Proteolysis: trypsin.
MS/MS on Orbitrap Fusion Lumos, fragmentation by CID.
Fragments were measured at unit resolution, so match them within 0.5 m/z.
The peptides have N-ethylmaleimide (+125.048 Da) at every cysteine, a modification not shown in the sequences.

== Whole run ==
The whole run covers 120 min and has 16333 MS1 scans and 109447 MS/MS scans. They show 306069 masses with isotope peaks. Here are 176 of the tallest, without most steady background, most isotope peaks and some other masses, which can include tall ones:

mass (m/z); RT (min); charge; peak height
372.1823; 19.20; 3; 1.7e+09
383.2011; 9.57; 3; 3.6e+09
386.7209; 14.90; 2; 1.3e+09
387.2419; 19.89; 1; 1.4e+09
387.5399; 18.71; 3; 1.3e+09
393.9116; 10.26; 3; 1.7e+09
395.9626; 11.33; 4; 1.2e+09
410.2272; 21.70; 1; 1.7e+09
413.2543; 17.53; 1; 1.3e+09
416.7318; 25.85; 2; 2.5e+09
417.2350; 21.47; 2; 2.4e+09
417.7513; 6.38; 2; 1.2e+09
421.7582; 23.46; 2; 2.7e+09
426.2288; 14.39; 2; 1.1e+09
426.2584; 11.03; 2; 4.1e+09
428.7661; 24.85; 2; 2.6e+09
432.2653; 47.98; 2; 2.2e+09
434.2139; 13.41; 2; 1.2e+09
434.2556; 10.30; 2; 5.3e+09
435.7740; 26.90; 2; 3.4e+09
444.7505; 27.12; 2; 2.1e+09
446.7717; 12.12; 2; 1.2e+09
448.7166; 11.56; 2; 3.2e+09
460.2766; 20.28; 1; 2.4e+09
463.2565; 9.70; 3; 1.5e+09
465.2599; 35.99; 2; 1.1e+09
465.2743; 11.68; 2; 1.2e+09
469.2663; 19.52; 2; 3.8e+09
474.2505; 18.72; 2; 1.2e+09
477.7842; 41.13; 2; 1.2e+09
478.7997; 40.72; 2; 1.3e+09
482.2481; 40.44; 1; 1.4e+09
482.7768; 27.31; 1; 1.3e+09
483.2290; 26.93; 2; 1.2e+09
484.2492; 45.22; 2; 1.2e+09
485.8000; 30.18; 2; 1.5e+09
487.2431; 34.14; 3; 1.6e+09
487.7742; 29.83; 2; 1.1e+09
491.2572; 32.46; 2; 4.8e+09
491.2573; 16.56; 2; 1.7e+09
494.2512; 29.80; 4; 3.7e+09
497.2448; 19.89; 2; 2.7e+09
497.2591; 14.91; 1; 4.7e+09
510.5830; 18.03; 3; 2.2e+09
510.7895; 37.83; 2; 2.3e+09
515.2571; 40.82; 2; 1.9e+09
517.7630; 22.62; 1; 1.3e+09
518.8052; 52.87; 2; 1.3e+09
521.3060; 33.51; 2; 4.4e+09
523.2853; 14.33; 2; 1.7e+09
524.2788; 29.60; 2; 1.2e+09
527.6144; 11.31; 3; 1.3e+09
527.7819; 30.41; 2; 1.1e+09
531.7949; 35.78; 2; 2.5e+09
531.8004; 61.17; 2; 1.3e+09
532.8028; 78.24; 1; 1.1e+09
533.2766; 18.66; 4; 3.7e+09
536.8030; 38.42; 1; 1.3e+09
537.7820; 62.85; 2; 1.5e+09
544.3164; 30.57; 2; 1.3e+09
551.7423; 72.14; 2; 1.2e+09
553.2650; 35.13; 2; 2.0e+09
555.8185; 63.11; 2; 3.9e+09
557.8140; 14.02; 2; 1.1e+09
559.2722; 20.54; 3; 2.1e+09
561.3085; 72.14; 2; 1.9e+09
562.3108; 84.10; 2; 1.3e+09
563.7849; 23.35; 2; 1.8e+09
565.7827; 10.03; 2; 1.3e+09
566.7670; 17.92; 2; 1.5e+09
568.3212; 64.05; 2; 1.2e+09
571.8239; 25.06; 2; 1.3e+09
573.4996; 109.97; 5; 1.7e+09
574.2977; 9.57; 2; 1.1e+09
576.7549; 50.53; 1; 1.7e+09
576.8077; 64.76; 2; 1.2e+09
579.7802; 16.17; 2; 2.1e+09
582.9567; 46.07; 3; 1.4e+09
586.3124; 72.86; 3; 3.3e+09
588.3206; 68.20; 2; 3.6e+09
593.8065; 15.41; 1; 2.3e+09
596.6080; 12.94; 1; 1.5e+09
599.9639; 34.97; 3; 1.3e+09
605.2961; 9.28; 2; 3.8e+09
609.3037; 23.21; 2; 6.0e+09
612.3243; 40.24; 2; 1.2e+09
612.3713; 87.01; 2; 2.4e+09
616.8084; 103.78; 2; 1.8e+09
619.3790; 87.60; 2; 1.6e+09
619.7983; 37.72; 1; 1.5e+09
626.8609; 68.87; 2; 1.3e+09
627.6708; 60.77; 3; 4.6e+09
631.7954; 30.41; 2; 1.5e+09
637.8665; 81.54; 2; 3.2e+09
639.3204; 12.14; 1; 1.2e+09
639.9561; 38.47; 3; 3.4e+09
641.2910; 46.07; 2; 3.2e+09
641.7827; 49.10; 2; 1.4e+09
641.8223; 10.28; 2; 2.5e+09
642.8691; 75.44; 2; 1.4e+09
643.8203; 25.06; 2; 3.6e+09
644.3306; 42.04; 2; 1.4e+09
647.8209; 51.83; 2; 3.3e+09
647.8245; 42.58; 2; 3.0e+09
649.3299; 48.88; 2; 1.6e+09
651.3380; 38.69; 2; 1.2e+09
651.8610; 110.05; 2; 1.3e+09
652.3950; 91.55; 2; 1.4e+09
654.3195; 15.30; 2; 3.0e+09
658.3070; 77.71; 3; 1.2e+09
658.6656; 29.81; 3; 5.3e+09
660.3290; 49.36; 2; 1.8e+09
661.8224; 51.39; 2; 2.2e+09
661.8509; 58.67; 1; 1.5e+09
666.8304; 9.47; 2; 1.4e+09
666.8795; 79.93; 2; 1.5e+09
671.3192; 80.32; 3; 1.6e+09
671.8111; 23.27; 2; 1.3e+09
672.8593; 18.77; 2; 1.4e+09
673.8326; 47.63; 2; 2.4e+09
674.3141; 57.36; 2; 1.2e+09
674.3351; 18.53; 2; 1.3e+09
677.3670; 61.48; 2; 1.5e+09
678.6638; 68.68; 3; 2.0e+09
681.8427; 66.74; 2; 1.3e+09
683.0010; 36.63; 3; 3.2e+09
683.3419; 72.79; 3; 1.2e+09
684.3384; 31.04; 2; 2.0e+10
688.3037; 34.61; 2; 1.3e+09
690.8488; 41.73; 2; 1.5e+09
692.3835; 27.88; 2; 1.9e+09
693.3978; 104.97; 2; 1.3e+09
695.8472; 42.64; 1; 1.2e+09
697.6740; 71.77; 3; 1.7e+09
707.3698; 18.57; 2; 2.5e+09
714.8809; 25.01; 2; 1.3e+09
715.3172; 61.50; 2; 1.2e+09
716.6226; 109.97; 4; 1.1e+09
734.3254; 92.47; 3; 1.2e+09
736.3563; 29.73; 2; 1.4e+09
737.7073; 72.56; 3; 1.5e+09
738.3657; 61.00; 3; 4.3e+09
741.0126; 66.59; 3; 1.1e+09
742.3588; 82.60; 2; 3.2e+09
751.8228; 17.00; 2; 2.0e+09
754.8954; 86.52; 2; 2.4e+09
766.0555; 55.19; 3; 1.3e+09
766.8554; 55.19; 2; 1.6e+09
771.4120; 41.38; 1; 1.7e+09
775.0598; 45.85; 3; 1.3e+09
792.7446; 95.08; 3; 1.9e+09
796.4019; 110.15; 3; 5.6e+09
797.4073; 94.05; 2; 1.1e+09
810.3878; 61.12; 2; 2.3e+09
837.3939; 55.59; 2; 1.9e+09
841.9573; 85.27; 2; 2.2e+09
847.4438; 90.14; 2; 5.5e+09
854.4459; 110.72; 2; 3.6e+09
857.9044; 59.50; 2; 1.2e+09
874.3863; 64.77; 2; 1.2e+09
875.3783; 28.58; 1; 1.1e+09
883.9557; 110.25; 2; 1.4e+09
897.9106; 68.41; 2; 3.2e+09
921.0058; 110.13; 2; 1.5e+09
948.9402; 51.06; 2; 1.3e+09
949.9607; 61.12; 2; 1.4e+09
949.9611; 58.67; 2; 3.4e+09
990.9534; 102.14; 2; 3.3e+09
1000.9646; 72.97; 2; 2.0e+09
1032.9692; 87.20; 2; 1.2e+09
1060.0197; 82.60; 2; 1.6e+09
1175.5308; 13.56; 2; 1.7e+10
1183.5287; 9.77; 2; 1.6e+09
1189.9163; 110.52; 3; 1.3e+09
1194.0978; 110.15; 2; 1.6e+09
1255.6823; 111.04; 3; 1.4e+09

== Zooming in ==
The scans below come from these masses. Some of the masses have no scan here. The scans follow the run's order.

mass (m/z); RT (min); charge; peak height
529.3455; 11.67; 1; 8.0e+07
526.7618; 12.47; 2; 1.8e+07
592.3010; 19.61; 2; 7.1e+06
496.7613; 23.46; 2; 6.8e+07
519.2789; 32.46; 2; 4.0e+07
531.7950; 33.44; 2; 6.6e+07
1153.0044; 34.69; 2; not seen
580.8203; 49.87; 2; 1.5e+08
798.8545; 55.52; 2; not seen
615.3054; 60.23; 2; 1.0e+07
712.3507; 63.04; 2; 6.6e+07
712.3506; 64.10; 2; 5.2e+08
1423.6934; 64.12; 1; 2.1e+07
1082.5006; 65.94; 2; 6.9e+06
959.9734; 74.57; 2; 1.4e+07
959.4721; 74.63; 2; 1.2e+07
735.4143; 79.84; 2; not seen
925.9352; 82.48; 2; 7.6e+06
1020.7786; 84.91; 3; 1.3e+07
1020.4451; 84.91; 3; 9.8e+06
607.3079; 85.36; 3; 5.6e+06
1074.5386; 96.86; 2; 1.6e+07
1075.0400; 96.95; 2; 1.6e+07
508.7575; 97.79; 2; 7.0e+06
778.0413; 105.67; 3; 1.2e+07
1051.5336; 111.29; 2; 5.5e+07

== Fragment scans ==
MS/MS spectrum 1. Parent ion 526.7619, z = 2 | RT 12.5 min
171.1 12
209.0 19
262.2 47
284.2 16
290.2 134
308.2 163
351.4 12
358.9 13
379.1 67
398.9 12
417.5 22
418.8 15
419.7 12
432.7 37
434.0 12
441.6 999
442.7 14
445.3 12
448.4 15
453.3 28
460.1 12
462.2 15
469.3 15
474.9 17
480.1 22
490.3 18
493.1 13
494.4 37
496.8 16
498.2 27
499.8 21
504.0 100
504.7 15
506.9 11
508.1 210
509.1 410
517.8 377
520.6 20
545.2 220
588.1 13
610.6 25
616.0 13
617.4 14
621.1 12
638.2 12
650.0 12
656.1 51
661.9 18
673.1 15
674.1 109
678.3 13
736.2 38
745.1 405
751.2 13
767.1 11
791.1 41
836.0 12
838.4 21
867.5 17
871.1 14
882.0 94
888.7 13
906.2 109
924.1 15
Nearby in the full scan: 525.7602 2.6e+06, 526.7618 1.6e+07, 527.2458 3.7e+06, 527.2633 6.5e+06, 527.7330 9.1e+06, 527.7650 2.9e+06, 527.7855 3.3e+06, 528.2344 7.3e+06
Peak identities:
y2: 262.2
b3-H2O: 290.2
b3: 308.2
b4: 379.1
y7-H2O++: 432.7
y7++: 441.6
a5: 480.1
y8++: 498.2
b5: 508.1
p-H2O++: 517.8
y4: 545.2
y5-H2O: 656.1
y5: 674.1
y6: 745.1
b7: 791.1
y7: 882.0
b8: 906.2
Candidate: GLHAEPWDK - 99%

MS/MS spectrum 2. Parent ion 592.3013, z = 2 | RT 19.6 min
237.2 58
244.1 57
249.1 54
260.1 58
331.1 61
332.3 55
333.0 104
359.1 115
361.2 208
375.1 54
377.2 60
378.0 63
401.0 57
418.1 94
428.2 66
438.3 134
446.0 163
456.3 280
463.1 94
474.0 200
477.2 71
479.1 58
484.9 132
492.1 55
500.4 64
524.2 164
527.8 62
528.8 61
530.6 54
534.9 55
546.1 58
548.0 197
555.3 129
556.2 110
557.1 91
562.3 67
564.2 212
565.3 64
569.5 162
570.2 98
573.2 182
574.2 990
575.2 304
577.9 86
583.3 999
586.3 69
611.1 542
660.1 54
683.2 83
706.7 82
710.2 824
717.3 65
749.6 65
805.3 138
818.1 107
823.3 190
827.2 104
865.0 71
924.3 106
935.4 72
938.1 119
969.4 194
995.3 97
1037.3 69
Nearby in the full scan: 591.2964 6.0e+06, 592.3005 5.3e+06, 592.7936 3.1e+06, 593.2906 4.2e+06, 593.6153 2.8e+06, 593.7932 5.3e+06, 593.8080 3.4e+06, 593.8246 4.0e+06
Peak identities:
b3: 260.1
a4: 333.0
y3 or b4: 361.2
b5: 474.0
y4: 524.2
b6-H2O: 555.3
b6: 573.2
p-H2O++: 583.3
y5: 611.1
b7: 660.1
y6: 710.2
y7-H2O or b8-H2O: 805.3
y7 or b8: 823.3
y8: 924.3
y9: 995.3
Candidate: TSATIVSYGER - 99%

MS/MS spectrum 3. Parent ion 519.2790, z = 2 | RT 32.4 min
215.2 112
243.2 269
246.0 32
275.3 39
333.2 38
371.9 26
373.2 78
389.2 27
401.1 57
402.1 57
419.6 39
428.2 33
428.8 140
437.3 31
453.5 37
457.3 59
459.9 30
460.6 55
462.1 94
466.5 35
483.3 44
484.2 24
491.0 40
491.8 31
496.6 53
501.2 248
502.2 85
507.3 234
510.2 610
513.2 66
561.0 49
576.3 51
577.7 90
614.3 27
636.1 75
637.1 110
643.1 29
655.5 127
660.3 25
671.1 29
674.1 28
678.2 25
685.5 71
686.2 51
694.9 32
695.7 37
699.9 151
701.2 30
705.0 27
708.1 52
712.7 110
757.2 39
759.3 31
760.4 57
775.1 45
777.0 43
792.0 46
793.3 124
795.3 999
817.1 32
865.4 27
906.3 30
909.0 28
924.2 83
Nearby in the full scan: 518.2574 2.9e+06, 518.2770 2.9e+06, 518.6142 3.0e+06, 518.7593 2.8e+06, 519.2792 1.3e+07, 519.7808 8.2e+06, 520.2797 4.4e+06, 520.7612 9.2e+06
Peak identities:
a2: 215.2
b2: 243.2
y2: 246.0
y3: 333.2
y4: 462.1
p-H2O++: 510.2
b5: 576.3
y7: 795.3
y8-H2O: 906.3
y8: 924.2
Candidate: IESFVESVK - 99%

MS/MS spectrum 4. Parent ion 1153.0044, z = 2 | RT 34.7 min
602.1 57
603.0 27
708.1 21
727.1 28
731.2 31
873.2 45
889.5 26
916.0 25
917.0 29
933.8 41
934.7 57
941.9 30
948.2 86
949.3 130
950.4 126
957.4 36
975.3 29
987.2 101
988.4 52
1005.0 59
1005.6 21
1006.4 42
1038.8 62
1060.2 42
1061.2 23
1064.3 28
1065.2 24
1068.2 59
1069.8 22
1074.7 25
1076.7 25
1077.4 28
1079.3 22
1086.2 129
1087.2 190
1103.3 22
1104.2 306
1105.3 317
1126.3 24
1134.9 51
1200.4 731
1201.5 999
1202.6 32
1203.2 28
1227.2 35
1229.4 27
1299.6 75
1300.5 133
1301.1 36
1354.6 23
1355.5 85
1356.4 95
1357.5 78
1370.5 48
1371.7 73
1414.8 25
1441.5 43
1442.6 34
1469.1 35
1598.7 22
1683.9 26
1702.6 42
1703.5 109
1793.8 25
Peak identities:
y6: 602.1
y6 iso1: 603.0
y7: 731.2
y9: 873.2
y10-NH3: 957.4
b10-H2O: 987.2
b10-H2O iso1: 988.4
b11-H2O: 1086.2
y11: 1103.3
b11: 1104.2
y12: 1200.4
b12: 1201.5
b12 iso1: 1202.6
y13: 1299.6
y14: 1370.5
y15: 1441.5
y15 iso1: 1442.6
b17: 1702.6
Candidate: EDSADSEEAAVPETAAEPEAGTK isolated at M+1 - 90%

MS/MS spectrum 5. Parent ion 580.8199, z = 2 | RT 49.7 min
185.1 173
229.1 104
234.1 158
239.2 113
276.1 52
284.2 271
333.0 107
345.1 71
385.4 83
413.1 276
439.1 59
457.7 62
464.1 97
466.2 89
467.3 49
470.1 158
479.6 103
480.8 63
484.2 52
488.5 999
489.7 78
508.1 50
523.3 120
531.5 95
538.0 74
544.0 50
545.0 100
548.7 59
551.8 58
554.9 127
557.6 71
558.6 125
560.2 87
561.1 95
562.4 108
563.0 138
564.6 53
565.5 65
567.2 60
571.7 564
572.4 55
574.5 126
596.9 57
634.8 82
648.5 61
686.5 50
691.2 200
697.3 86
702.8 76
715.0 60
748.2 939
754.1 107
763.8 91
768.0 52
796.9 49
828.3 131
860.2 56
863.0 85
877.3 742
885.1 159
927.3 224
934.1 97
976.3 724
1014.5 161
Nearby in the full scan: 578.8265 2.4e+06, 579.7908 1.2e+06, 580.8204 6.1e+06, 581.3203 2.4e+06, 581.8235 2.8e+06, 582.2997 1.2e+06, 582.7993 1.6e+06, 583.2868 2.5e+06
Peak identities:
b2: 185.1
y2: 234.1
b3: 284.2
y3: 333.0
b4: 413.1
y8++: 439.1
y4: 464.1
b5: 470.1
y9++: 488.5
y5-H2O: 560.2
y5-NH3: 561.1
p-H2O++: 571.7
y6: 691.2
b7: 697.3
y7: 748.2
b8: 828.3
y8-NH3: 860.2
y8: 877.3
b9: 927.3
y9: 976.3
b10: 1014.5
Candidate: AIVEGINMVSK - 50%; or ALVEGINMVSK - 50%
Mass alone cannot separate the I and L versions.

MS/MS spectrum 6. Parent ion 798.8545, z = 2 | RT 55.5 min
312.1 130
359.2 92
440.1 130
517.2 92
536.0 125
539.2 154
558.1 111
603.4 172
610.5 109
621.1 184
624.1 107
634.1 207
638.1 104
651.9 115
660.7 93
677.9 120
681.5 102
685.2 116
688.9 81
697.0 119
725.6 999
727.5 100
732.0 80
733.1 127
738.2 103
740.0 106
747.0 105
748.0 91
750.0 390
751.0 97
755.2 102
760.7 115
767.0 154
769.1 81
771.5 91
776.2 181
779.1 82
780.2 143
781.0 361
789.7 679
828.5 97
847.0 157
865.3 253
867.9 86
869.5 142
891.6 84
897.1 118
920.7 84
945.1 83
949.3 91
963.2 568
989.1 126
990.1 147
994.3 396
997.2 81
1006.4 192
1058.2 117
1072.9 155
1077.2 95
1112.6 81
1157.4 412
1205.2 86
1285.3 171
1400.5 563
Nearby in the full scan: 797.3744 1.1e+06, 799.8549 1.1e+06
Peak identities:
b3: 312.1
y3: 359.2
b4: 440.1
b5: 603.4
y5-NH3: 733.1
y5 or y11++: 750.0
p-H2O++: 789.7
y6: 865.3
y7: 994.3
b8-NH3: 1058.2
y8: 1157.4
y9: 1285.3
y10: 1400.5
Candidate: PVDQYEDCYLAR - 99%

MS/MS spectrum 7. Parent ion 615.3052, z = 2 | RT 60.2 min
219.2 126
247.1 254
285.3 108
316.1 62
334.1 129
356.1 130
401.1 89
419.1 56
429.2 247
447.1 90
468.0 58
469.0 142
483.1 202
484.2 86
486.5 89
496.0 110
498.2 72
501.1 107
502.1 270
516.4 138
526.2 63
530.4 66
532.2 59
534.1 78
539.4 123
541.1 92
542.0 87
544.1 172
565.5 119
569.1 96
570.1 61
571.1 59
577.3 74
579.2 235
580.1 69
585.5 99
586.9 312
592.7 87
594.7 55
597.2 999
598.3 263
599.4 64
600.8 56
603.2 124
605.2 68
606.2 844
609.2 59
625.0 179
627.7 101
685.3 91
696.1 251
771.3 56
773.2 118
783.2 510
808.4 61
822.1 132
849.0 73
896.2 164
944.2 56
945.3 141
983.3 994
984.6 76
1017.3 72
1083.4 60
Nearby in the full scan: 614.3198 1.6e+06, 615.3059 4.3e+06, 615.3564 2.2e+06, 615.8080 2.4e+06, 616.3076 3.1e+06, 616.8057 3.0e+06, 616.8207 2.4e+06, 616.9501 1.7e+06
Peak identities:
a2: 219.2
b2: 247.1
b3-H2O: 316.1
b3: 334.1
a4: 419.1
b4-H2O: 429.2
b4: 447.1
y4: 496.0
b5: 534.1
b6: 605.2
p-H2O++: 606.2
y5: 625.0
y6: 696.1
y7: 783.2
y8: 896.2
y9: 983.3
b10: 1083.4
Candidate: VFSLSAEDFSK - 99%

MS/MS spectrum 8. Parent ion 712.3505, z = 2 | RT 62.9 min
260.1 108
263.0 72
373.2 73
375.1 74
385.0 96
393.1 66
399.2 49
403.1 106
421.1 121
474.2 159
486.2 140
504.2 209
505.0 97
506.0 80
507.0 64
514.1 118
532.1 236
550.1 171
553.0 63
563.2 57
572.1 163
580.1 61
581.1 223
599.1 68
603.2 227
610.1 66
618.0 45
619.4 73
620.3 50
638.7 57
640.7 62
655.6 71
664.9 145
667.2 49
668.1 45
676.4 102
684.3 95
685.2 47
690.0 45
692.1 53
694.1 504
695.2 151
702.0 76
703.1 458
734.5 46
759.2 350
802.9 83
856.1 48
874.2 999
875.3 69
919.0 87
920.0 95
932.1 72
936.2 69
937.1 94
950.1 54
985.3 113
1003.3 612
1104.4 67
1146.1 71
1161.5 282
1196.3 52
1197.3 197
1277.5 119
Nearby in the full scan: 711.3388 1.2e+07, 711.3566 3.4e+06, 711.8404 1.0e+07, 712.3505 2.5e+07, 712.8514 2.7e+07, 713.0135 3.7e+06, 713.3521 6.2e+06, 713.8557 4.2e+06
Peak identities:
y2: 260.1
b2: 263.0
y3: 373.2
a4: 393.1
b4-H2O: 403.1
b4: 421.1
y4: 474.2
b5-H2O: 532.1
b5: 550.1
y11++: 581.1
y5: 603.2
y12++: 638.7
b6: 664.9
y6-H2O: 684.3
a7: 694.1
p-H2O++: 703.1
y7: 759.2
y8: 874.2
y8 iso1: 875.3
b9-H2O: 932.1
b9: 950.1
y9-H2O: 985.3
y9: 1003.3
y10: 1104.4
y11: 1161.5
b12: 1277.5
Candidate: FDGTEDGVETILK - 99%

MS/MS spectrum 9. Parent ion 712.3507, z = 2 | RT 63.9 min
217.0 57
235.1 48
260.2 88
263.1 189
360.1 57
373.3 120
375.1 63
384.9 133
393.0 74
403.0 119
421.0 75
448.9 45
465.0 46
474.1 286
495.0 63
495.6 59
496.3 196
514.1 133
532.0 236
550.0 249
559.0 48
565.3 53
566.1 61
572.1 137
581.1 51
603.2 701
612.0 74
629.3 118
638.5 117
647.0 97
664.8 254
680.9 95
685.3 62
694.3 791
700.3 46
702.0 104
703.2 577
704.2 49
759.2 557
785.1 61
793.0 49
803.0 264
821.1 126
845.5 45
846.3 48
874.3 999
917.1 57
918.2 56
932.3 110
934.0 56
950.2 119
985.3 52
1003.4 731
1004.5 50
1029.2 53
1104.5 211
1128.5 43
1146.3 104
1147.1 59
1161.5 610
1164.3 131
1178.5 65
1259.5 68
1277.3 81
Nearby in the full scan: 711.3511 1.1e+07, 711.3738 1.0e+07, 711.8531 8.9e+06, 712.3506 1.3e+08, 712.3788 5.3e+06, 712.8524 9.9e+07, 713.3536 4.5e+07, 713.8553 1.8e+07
Same precursor as scan 8. The peaks in common include scan 8's y5, y7, y8, y9, y10, y11, y11++ and y12++.
Peak identities:
a2: 235.1
y2: 260.2
b2: 263.1
y3: 373.3
a4: 393.0
b4-H2O: 403.0
b4: 421.0
y4: 474.1
b5-H2O: 532.0
b5: 550.0
y11-H2O++: 572.1
y11++: 581.1
y5: 603.2
y12++: 638.5
b6-H2O: 647.0
b6: 664.8
y6-NH3: 685.3
p-H2O++: 703.2
y7: 759.2
b8-H2O: 803.0
b8: 821.1
y8: 874.3
b9-H2O: 932.3
b9: 950.2
y9-H2O: 985.3
y9: 1003.4
y9 iso1: 1004.5
y10: 1104.5
b11-H2O: 1146.3
b11-H2O iso1: 1147.1
y11: 1161.5
b11: 1164.3
b12: 1277.3
Candidate: FDGTEDGVETILK - 99%

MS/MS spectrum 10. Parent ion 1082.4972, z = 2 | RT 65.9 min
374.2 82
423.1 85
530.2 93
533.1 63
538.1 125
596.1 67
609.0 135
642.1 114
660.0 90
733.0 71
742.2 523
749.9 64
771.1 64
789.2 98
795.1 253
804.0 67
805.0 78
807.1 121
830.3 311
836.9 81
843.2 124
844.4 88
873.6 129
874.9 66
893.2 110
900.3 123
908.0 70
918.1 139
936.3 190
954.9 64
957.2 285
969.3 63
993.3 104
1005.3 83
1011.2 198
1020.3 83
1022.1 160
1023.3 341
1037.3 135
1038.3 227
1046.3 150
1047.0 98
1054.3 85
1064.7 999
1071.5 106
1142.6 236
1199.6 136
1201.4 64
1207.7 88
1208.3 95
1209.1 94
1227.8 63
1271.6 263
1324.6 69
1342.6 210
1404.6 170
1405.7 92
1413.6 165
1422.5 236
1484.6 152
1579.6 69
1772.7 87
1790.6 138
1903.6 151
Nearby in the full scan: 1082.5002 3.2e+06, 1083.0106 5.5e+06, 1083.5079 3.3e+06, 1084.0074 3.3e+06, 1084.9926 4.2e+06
Peak identities:
y3: 374.2
y5: 530.2
b5-H2O: 533.1
b7-H2O: 733.0
y7: 742.2
b8-H2O: 804.0
b8-NH3: 805.0
y8: 843.2
b9: 893.2
y9: 900.3
y10: 957.2
b10-NH3: 1005.3
b10: 1022.1
y11: 1071.5
y12: 1142.6
y13: 1271.6
y14-H2O: 1324.6
y14: 1342.6
b15-H2O: 1404.6
b15-H2O iso1: 1405.7
y15: 1413.6
b15: 1422.5
y16: 1484.6
b19-H2O: 1772.7
b19: 1790.6
b20: 1903.6
Candidate: SMNAFEAAAEANGGTPDGVINK - 99%

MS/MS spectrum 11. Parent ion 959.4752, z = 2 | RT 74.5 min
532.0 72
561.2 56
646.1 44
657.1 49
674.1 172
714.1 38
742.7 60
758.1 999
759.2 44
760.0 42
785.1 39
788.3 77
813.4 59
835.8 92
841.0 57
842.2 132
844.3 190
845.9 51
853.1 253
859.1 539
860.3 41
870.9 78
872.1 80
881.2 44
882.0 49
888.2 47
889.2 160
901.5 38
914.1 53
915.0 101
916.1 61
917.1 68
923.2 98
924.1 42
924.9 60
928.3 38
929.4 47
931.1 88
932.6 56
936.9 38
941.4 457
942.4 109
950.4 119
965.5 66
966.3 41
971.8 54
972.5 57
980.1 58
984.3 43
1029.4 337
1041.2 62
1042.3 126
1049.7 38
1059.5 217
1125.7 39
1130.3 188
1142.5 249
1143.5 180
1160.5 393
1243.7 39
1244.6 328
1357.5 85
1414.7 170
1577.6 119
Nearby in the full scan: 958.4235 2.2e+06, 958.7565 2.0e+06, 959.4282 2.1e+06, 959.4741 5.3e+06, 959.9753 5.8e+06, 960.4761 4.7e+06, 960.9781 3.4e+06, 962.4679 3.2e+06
Peak identities:
y3: 532.0
b5: 561.2
b6-NH3: 657.1
b6: 674.1
y5: 758.1
y5 iso1: 759.2
b7: 788.3
y6-NH3: 842.2
y14-H2O++: 844.3
y14++: 853.1
y6: 859.1
b8: 889.2
b9-H2O: 928.3
b9-NH3: 929.4
p-H2O++: 950.4
y7: 972.5
y8: 1029.4
b10-NH3: 1042.3
b10: 1059.5
y9: 1130.3
b11-H2O: 1142.5
b11: 1160.5
y10: 1244.6
y11: 1357.5
y12: 1414.7
y13: 1577.6
Candidate: LVQYGINTGLTPECER - 99%

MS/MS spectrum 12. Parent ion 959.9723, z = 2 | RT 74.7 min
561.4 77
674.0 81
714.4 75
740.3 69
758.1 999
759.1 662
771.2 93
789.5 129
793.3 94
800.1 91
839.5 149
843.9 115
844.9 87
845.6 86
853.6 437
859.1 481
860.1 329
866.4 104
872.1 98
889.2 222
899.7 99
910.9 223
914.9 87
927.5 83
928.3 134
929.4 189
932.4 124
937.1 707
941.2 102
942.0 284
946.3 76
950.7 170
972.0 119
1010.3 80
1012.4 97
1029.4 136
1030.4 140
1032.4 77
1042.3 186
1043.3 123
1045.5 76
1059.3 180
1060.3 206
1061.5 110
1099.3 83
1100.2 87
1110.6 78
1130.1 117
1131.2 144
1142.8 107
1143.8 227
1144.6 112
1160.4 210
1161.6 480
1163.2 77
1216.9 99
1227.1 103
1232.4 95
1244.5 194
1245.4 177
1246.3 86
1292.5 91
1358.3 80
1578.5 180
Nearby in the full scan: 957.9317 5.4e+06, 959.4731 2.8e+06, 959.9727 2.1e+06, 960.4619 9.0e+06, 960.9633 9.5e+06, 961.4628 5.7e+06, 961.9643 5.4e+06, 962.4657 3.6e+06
Peak identities:
b5: 561.4
b6: 674.0
y5: 758.1
b7-NH3: 771.2
y13++: 789.5
y14++: 853.6
y6: 859.1
y6 iso1: 860.1
b8: 889.2
b9-H2O: 928.3
b9: 946.3
y8: 1029.4
b10-NH3: 1042.3
b10-NH3 iso1: 1043.3
b10: 1059.3
y9: 1130.1
b11: 1160.4
y10: 1244.5
y10 iso1: 1245.4
Candidate: LVQYGINTGLTPECER isolated at M+1 - 95%

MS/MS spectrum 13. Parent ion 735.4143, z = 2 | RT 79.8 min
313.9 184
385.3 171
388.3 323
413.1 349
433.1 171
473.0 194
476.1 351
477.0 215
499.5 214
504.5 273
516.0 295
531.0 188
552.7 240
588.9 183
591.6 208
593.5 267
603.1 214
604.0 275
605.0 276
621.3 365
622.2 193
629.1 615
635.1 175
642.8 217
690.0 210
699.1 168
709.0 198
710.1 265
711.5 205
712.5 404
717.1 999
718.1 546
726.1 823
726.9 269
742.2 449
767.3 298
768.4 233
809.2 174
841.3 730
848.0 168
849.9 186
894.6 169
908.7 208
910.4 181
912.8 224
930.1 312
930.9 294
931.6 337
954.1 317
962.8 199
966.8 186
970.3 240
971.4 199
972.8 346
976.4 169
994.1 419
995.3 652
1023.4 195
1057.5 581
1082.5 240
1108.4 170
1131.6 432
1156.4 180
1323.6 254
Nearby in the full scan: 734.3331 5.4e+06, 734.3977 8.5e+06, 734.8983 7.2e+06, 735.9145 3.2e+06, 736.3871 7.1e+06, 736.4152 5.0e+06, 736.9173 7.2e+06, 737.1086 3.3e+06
Peak identities:
b3: 313.9
y3: 388.3
b4: 413.1
y4: 516.0
y5 or b6: 629.1
b7-H2O: 710.1
p-H2O++: 726.1
y6: 742.2
y7 or b8: 841.3
b9: 954.1
y8: 970.3
y9: 1057.5
b10: 1082.5
y10: 1156.4
b12: 1323.6
Candidate: PSEVSEVLLQQLK - 99%

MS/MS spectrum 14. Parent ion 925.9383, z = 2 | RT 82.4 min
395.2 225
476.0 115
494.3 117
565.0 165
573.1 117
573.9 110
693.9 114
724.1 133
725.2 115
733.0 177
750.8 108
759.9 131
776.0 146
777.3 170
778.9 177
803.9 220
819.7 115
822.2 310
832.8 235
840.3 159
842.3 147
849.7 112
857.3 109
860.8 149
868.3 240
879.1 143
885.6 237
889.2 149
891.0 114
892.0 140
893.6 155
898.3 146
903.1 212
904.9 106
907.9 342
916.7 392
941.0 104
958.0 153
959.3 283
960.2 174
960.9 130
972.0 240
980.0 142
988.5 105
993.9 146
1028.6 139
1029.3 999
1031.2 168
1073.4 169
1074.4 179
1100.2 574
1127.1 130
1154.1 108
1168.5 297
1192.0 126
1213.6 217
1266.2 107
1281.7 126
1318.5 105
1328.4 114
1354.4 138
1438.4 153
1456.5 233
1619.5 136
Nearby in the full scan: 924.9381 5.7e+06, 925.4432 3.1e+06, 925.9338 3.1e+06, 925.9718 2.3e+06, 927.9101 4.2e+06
Peak identities:
y3: 395.2
y4: 494.3
y5: 565.0
b7: 822.2
y7-NH3: 840.3
y7: 857.3
b8: 879.1
p-H2O++: 916.7
y9: 1029.3
y10: 1100.2
y11: 1213.6
b13-H2O: 1438.4
b13: 1456.5
b14: 1619.5
Candidate: LTEYMLAGDYEAVYGR - 95%

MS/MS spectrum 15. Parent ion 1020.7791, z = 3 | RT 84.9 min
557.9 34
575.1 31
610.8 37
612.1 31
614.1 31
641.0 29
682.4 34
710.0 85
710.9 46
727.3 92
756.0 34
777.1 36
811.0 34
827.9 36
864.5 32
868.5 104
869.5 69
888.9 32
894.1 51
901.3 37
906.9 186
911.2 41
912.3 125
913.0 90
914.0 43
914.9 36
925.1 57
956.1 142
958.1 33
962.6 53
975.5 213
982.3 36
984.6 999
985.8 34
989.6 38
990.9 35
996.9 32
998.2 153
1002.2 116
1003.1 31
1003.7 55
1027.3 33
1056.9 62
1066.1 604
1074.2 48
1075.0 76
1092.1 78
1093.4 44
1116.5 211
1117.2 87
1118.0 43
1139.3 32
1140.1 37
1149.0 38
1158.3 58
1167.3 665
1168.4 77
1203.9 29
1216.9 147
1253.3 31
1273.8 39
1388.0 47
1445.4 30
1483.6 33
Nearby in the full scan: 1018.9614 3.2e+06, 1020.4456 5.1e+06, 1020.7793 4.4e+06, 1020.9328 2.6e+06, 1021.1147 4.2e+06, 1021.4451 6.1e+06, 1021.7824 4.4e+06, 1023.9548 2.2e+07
Peak identities:
y5: 641.0
b6-NH3: 710.0
b6-NH3 iso1: 710.9
b6: 727.3
y15++: 868.5
y16++: 912.3
y17++: 956.1
y18-H2O++ or y18-NH3++: 975.5
y18++: 984.6
y19++: 1066.1
b9-H2O: 1074.2
b9: 1092.1
y20++: 1116.5
y21++: 1167.3
y22++: 1216.9
Candidate: GLDCNVTTYGSSPDYDYSAANVLHDEK isolated at M+1 - 98%

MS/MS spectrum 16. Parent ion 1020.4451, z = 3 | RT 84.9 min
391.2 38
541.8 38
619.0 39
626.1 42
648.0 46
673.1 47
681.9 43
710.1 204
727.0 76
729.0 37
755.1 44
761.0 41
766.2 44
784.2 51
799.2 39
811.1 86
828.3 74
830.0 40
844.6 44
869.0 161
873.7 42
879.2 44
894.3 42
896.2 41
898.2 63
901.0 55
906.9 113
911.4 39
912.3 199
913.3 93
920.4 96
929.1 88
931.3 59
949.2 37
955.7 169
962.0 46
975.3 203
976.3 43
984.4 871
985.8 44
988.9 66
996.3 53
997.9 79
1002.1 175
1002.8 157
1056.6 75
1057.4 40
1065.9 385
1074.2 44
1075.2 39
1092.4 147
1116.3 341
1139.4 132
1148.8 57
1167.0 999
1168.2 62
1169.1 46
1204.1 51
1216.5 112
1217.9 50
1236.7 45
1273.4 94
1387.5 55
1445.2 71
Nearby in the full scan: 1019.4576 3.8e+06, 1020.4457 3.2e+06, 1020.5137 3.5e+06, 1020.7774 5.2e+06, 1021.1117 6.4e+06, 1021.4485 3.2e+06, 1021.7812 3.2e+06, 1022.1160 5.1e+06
Peak identities:
y3: 391.2
b6-NH3: 710.1
b7-NH3 or y14-H2O++: 811.1
b7: 828.3
y15++: 869.0
y16++ or b8-NH3: 912.3
b8: 929.1
y17++: 955.7
y18-H2O++: 975.3
y18++: 984.4
b17++: 988.9
y9: 996.3
y19++: 1065.9
b9-H2O: 1074.2
b9: 1092.4
y20++: 1116.3
y21++: 1167.0
y22++: 1216.5
y23++: 1273.4
y24++: 1387.5
y25++: 1445.2
Candidate: GLDCNVTTYGSSPDYDYSAANVLHDEK - 99%

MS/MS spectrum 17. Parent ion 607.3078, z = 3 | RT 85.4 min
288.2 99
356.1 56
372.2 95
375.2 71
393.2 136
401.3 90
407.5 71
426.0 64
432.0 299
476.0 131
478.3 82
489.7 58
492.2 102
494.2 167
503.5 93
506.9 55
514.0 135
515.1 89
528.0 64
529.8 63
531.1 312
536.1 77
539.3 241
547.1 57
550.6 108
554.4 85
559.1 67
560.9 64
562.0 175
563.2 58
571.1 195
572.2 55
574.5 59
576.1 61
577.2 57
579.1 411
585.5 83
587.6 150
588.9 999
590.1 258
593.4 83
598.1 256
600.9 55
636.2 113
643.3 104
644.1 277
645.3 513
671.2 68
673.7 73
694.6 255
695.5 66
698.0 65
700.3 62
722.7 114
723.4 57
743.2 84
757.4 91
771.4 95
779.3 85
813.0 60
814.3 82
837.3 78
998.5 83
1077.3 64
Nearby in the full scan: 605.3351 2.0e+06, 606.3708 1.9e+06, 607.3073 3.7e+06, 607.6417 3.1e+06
Peak identities:
y7++: 372.2
y3: 375.2
y8++: 407.5
y4 or b3: 432.0
b8++: 503.5
y5: 531.1
b9++: 539.3
b10++: 588.9
b11-H2O++: 636.2
y6: 644.1
b11++: 645.3
y13++ or b12++: 694.6
b13++: 723.4
y7: 743.2
y8: 814.3
b15++: 837.3
b9: 1077.3
Candidate: MYHQTMDVAVLVGDLK - 99%

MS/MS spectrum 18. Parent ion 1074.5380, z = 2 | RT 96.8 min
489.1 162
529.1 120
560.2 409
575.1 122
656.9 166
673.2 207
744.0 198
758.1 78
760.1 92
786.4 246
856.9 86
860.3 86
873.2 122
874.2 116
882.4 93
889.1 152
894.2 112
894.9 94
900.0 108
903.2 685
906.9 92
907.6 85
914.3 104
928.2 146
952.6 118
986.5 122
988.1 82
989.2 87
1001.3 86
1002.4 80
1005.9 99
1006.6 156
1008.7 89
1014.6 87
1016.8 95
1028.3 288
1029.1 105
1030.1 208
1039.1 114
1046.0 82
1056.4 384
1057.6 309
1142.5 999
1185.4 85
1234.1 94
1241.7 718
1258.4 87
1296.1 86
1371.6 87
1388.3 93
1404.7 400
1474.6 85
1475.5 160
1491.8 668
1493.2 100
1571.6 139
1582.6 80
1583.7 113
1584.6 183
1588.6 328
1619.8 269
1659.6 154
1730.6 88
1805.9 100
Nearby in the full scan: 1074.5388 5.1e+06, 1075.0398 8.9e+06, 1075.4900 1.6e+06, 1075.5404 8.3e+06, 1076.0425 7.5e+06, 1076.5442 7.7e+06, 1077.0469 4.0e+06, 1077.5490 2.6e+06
Peak identities:
y5: 489.1
b4: 529.1
y6: 560.2
b5: 656.9
y7: 673.2
b6: 744.0
y8: 786.4
y16++: 903.2
y9: 914.3
b8-NH3: 989.2
b8: 1006.6
y18++: 1016.8
y10: 1028.3
y10 iso1: 1029.1
y11: 1142.5
y12: 1241.7
y13: 1404.7
y14-NH3: 1474.6
b12: 1475.5
y14: 1491.8
b13-NH3: 1571.6
b13: 1588.6
y15: 1619.8
b14: 1659.6
b15: 1730.6
y16: 1805.9
Candidate: DQVWQSYVNNQLIAAEAAK - 99%

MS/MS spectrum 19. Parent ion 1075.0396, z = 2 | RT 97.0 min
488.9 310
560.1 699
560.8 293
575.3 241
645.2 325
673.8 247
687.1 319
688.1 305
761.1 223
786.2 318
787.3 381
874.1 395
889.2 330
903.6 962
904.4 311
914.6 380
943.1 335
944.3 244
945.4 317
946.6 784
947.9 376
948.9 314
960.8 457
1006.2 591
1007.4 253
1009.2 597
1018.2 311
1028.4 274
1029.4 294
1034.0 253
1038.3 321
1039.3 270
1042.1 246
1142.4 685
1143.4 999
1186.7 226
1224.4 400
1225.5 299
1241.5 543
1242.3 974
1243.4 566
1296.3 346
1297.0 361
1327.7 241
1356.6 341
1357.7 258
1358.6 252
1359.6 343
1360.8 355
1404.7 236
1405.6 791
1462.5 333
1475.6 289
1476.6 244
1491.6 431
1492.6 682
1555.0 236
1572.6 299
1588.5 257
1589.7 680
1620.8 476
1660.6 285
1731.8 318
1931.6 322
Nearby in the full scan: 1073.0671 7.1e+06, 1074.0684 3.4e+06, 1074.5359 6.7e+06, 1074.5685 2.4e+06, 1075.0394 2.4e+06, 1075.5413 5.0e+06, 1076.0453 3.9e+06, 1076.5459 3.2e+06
Peak identities:
y5: 488.9
y6: 560.1
y8: 786.2
b7-H2O: 889.2
y9: 914.6
b8: 1006.2
y10: 1029.4
y11: 1143.4
y12: 1242.3
y12 iso1: 1243.4
y13: 1405.6
y14-NH3: 1475.6
y14: 1492.6
b13-NH3: 1572.6
b13: 1589.7
y15: 1620.8
b14: 1660.6
b15: 1731.8
Candidate: DQVWQSYVNN[+0.9840]QLIAAEAAK - 40%; or DQVWQSYVNNQLIAAEAAK isolated at M+1 - 35%; or DQVWQSYVN[+0.9840]NQLIAAEAAK - 15%; or another sequence or form - 10%
The 1 Da shift has two readings: isotope or deamidation.

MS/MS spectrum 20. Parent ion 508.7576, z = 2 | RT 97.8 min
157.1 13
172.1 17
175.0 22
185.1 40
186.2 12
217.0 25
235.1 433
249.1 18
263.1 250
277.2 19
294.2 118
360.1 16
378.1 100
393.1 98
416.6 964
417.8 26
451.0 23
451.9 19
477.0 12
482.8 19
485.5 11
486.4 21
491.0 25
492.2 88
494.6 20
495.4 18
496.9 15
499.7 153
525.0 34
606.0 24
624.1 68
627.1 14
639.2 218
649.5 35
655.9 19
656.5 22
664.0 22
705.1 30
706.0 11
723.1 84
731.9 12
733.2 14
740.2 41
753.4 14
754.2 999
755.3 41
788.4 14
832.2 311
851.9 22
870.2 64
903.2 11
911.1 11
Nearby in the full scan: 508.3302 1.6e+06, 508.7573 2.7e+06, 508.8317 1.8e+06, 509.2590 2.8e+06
Peak identities:
a2: 235.1
b2: 263.1
y2: 294.2
b3: 378.1
y3: 393.1
y7++: 451.0
y4: 492.2
p-H2O++: 499.7
b4: 525.0
b5-H2O: 606.0
b5: 624.1
y5: 639.2
b6-H2O: 705.1
b6-H2O iso1: 706.0
b6: 723.1
y6: 754.2
y6 iso1: 755.3
b7: 870.2
Candidate: DFDFVVFK - 99%

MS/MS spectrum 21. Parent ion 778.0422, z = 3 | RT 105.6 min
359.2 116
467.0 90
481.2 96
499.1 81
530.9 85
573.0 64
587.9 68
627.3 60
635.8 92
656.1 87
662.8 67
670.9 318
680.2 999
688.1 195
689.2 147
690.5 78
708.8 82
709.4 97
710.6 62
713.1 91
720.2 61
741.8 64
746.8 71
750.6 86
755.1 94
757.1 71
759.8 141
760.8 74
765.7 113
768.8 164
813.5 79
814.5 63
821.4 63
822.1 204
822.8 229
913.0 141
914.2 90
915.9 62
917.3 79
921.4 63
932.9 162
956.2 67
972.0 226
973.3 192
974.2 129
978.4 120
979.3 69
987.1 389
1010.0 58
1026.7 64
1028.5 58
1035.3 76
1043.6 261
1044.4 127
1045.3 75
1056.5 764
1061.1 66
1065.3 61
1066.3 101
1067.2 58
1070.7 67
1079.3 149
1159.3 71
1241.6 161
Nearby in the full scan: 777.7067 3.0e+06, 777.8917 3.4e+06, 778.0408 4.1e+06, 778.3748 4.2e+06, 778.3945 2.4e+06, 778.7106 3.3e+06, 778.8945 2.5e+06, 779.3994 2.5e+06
Peak identities: no ion series assigned
Candidate: unknown

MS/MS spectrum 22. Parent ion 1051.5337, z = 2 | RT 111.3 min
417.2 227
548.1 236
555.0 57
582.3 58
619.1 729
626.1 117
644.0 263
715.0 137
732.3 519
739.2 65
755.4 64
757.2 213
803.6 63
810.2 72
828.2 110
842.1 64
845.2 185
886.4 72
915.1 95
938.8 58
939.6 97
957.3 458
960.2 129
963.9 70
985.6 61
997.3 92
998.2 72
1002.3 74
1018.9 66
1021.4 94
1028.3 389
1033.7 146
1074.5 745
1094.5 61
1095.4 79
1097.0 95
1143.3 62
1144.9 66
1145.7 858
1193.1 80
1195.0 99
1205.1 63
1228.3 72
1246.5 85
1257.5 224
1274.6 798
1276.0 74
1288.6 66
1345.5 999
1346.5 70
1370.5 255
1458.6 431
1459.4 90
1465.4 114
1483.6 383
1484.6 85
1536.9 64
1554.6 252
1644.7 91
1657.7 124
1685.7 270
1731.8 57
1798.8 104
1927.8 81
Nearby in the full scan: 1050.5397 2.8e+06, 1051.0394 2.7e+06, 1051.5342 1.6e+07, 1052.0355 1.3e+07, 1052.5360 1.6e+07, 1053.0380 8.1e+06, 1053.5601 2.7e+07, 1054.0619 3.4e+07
Peak identities:
y3: 417.2
y4: 548.1
y5: 619.1
b6-H2O: 626.1
b6: 644.0
y6: 732.3
b7-H2O: 739.2
b7: 757.2
b8-H2O: 810.2
b8: 828.2
y7: 845.2
b9: 957.3
y8: 960.2
b10: 1028.3
y9: 1074.5
y10: 1145.7
b12: 1257.5
y11: 1274.6
y12: 1345.5
y12 iso1: 1346.5
b13: 1370.5
y13: 1458.6
b14: 1483.6
b14 iso1: 1484.6
b15: 1554.6
y14: 1644.7
a16: 1657.7
b16: 1685.7
y15: 1731.8
b17: 1798.8
b18: 1927.8
Candidate: AAIDSWLAEANDIIAMLER - 99%

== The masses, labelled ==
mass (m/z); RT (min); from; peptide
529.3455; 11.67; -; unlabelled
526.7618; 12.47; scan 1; GLHAEPWDK
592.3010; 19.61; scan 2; TSATIVSYGER
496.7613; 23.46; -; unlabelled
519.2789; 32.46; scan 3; IESFVESVK
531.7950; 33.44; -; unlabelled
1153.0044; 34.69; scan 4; EDSADSEEAAVPETAAEPEAGTK isolated at M+1
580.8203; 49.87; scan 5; AIVEGINMVSK (I or L uncertain)
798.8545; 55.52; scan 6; PVDQYEDCYLAR
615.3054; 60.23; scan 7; VFSLSAEDFSK
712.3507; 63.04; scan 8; FDGTEDGVETILK
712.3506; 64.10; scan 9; FDGTEDGVETILK
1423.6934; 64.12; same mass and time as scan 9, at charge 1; FDGTEDGVETILK
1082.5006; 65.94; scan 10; SMNAFEAAAEANGGTPDGVINK
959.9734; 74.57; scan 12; LVQYGINTGLTPECER isolated at M+1
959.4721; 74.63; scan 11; LVQYGINTGLTPECER
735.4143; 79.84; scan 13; PSEVSEVLLQQLK
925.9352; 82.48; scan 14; LTEYMLAGDYEAVYGR
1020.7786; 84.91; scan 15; GLDCNVTTYGSSPDYDYSAANVLHDEK isolated at M+1
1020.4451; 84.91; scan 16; GLDCNVTTYGSSPDYDYSAANVLHDEK
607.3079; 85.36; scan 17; MYHQTMDVAVLVGDLK
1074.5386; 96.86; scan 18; DQVWQSYVNNQLIAAEAAK
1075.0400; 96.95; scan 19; DQVWQSYVNN[+0.9840]QLIAAEAAK (uncertain)
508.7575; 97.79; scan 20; DFDFVVFK
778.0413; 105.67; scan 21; unlabelled
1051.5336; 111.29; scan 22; AAIDSWLAEANDIIAMLER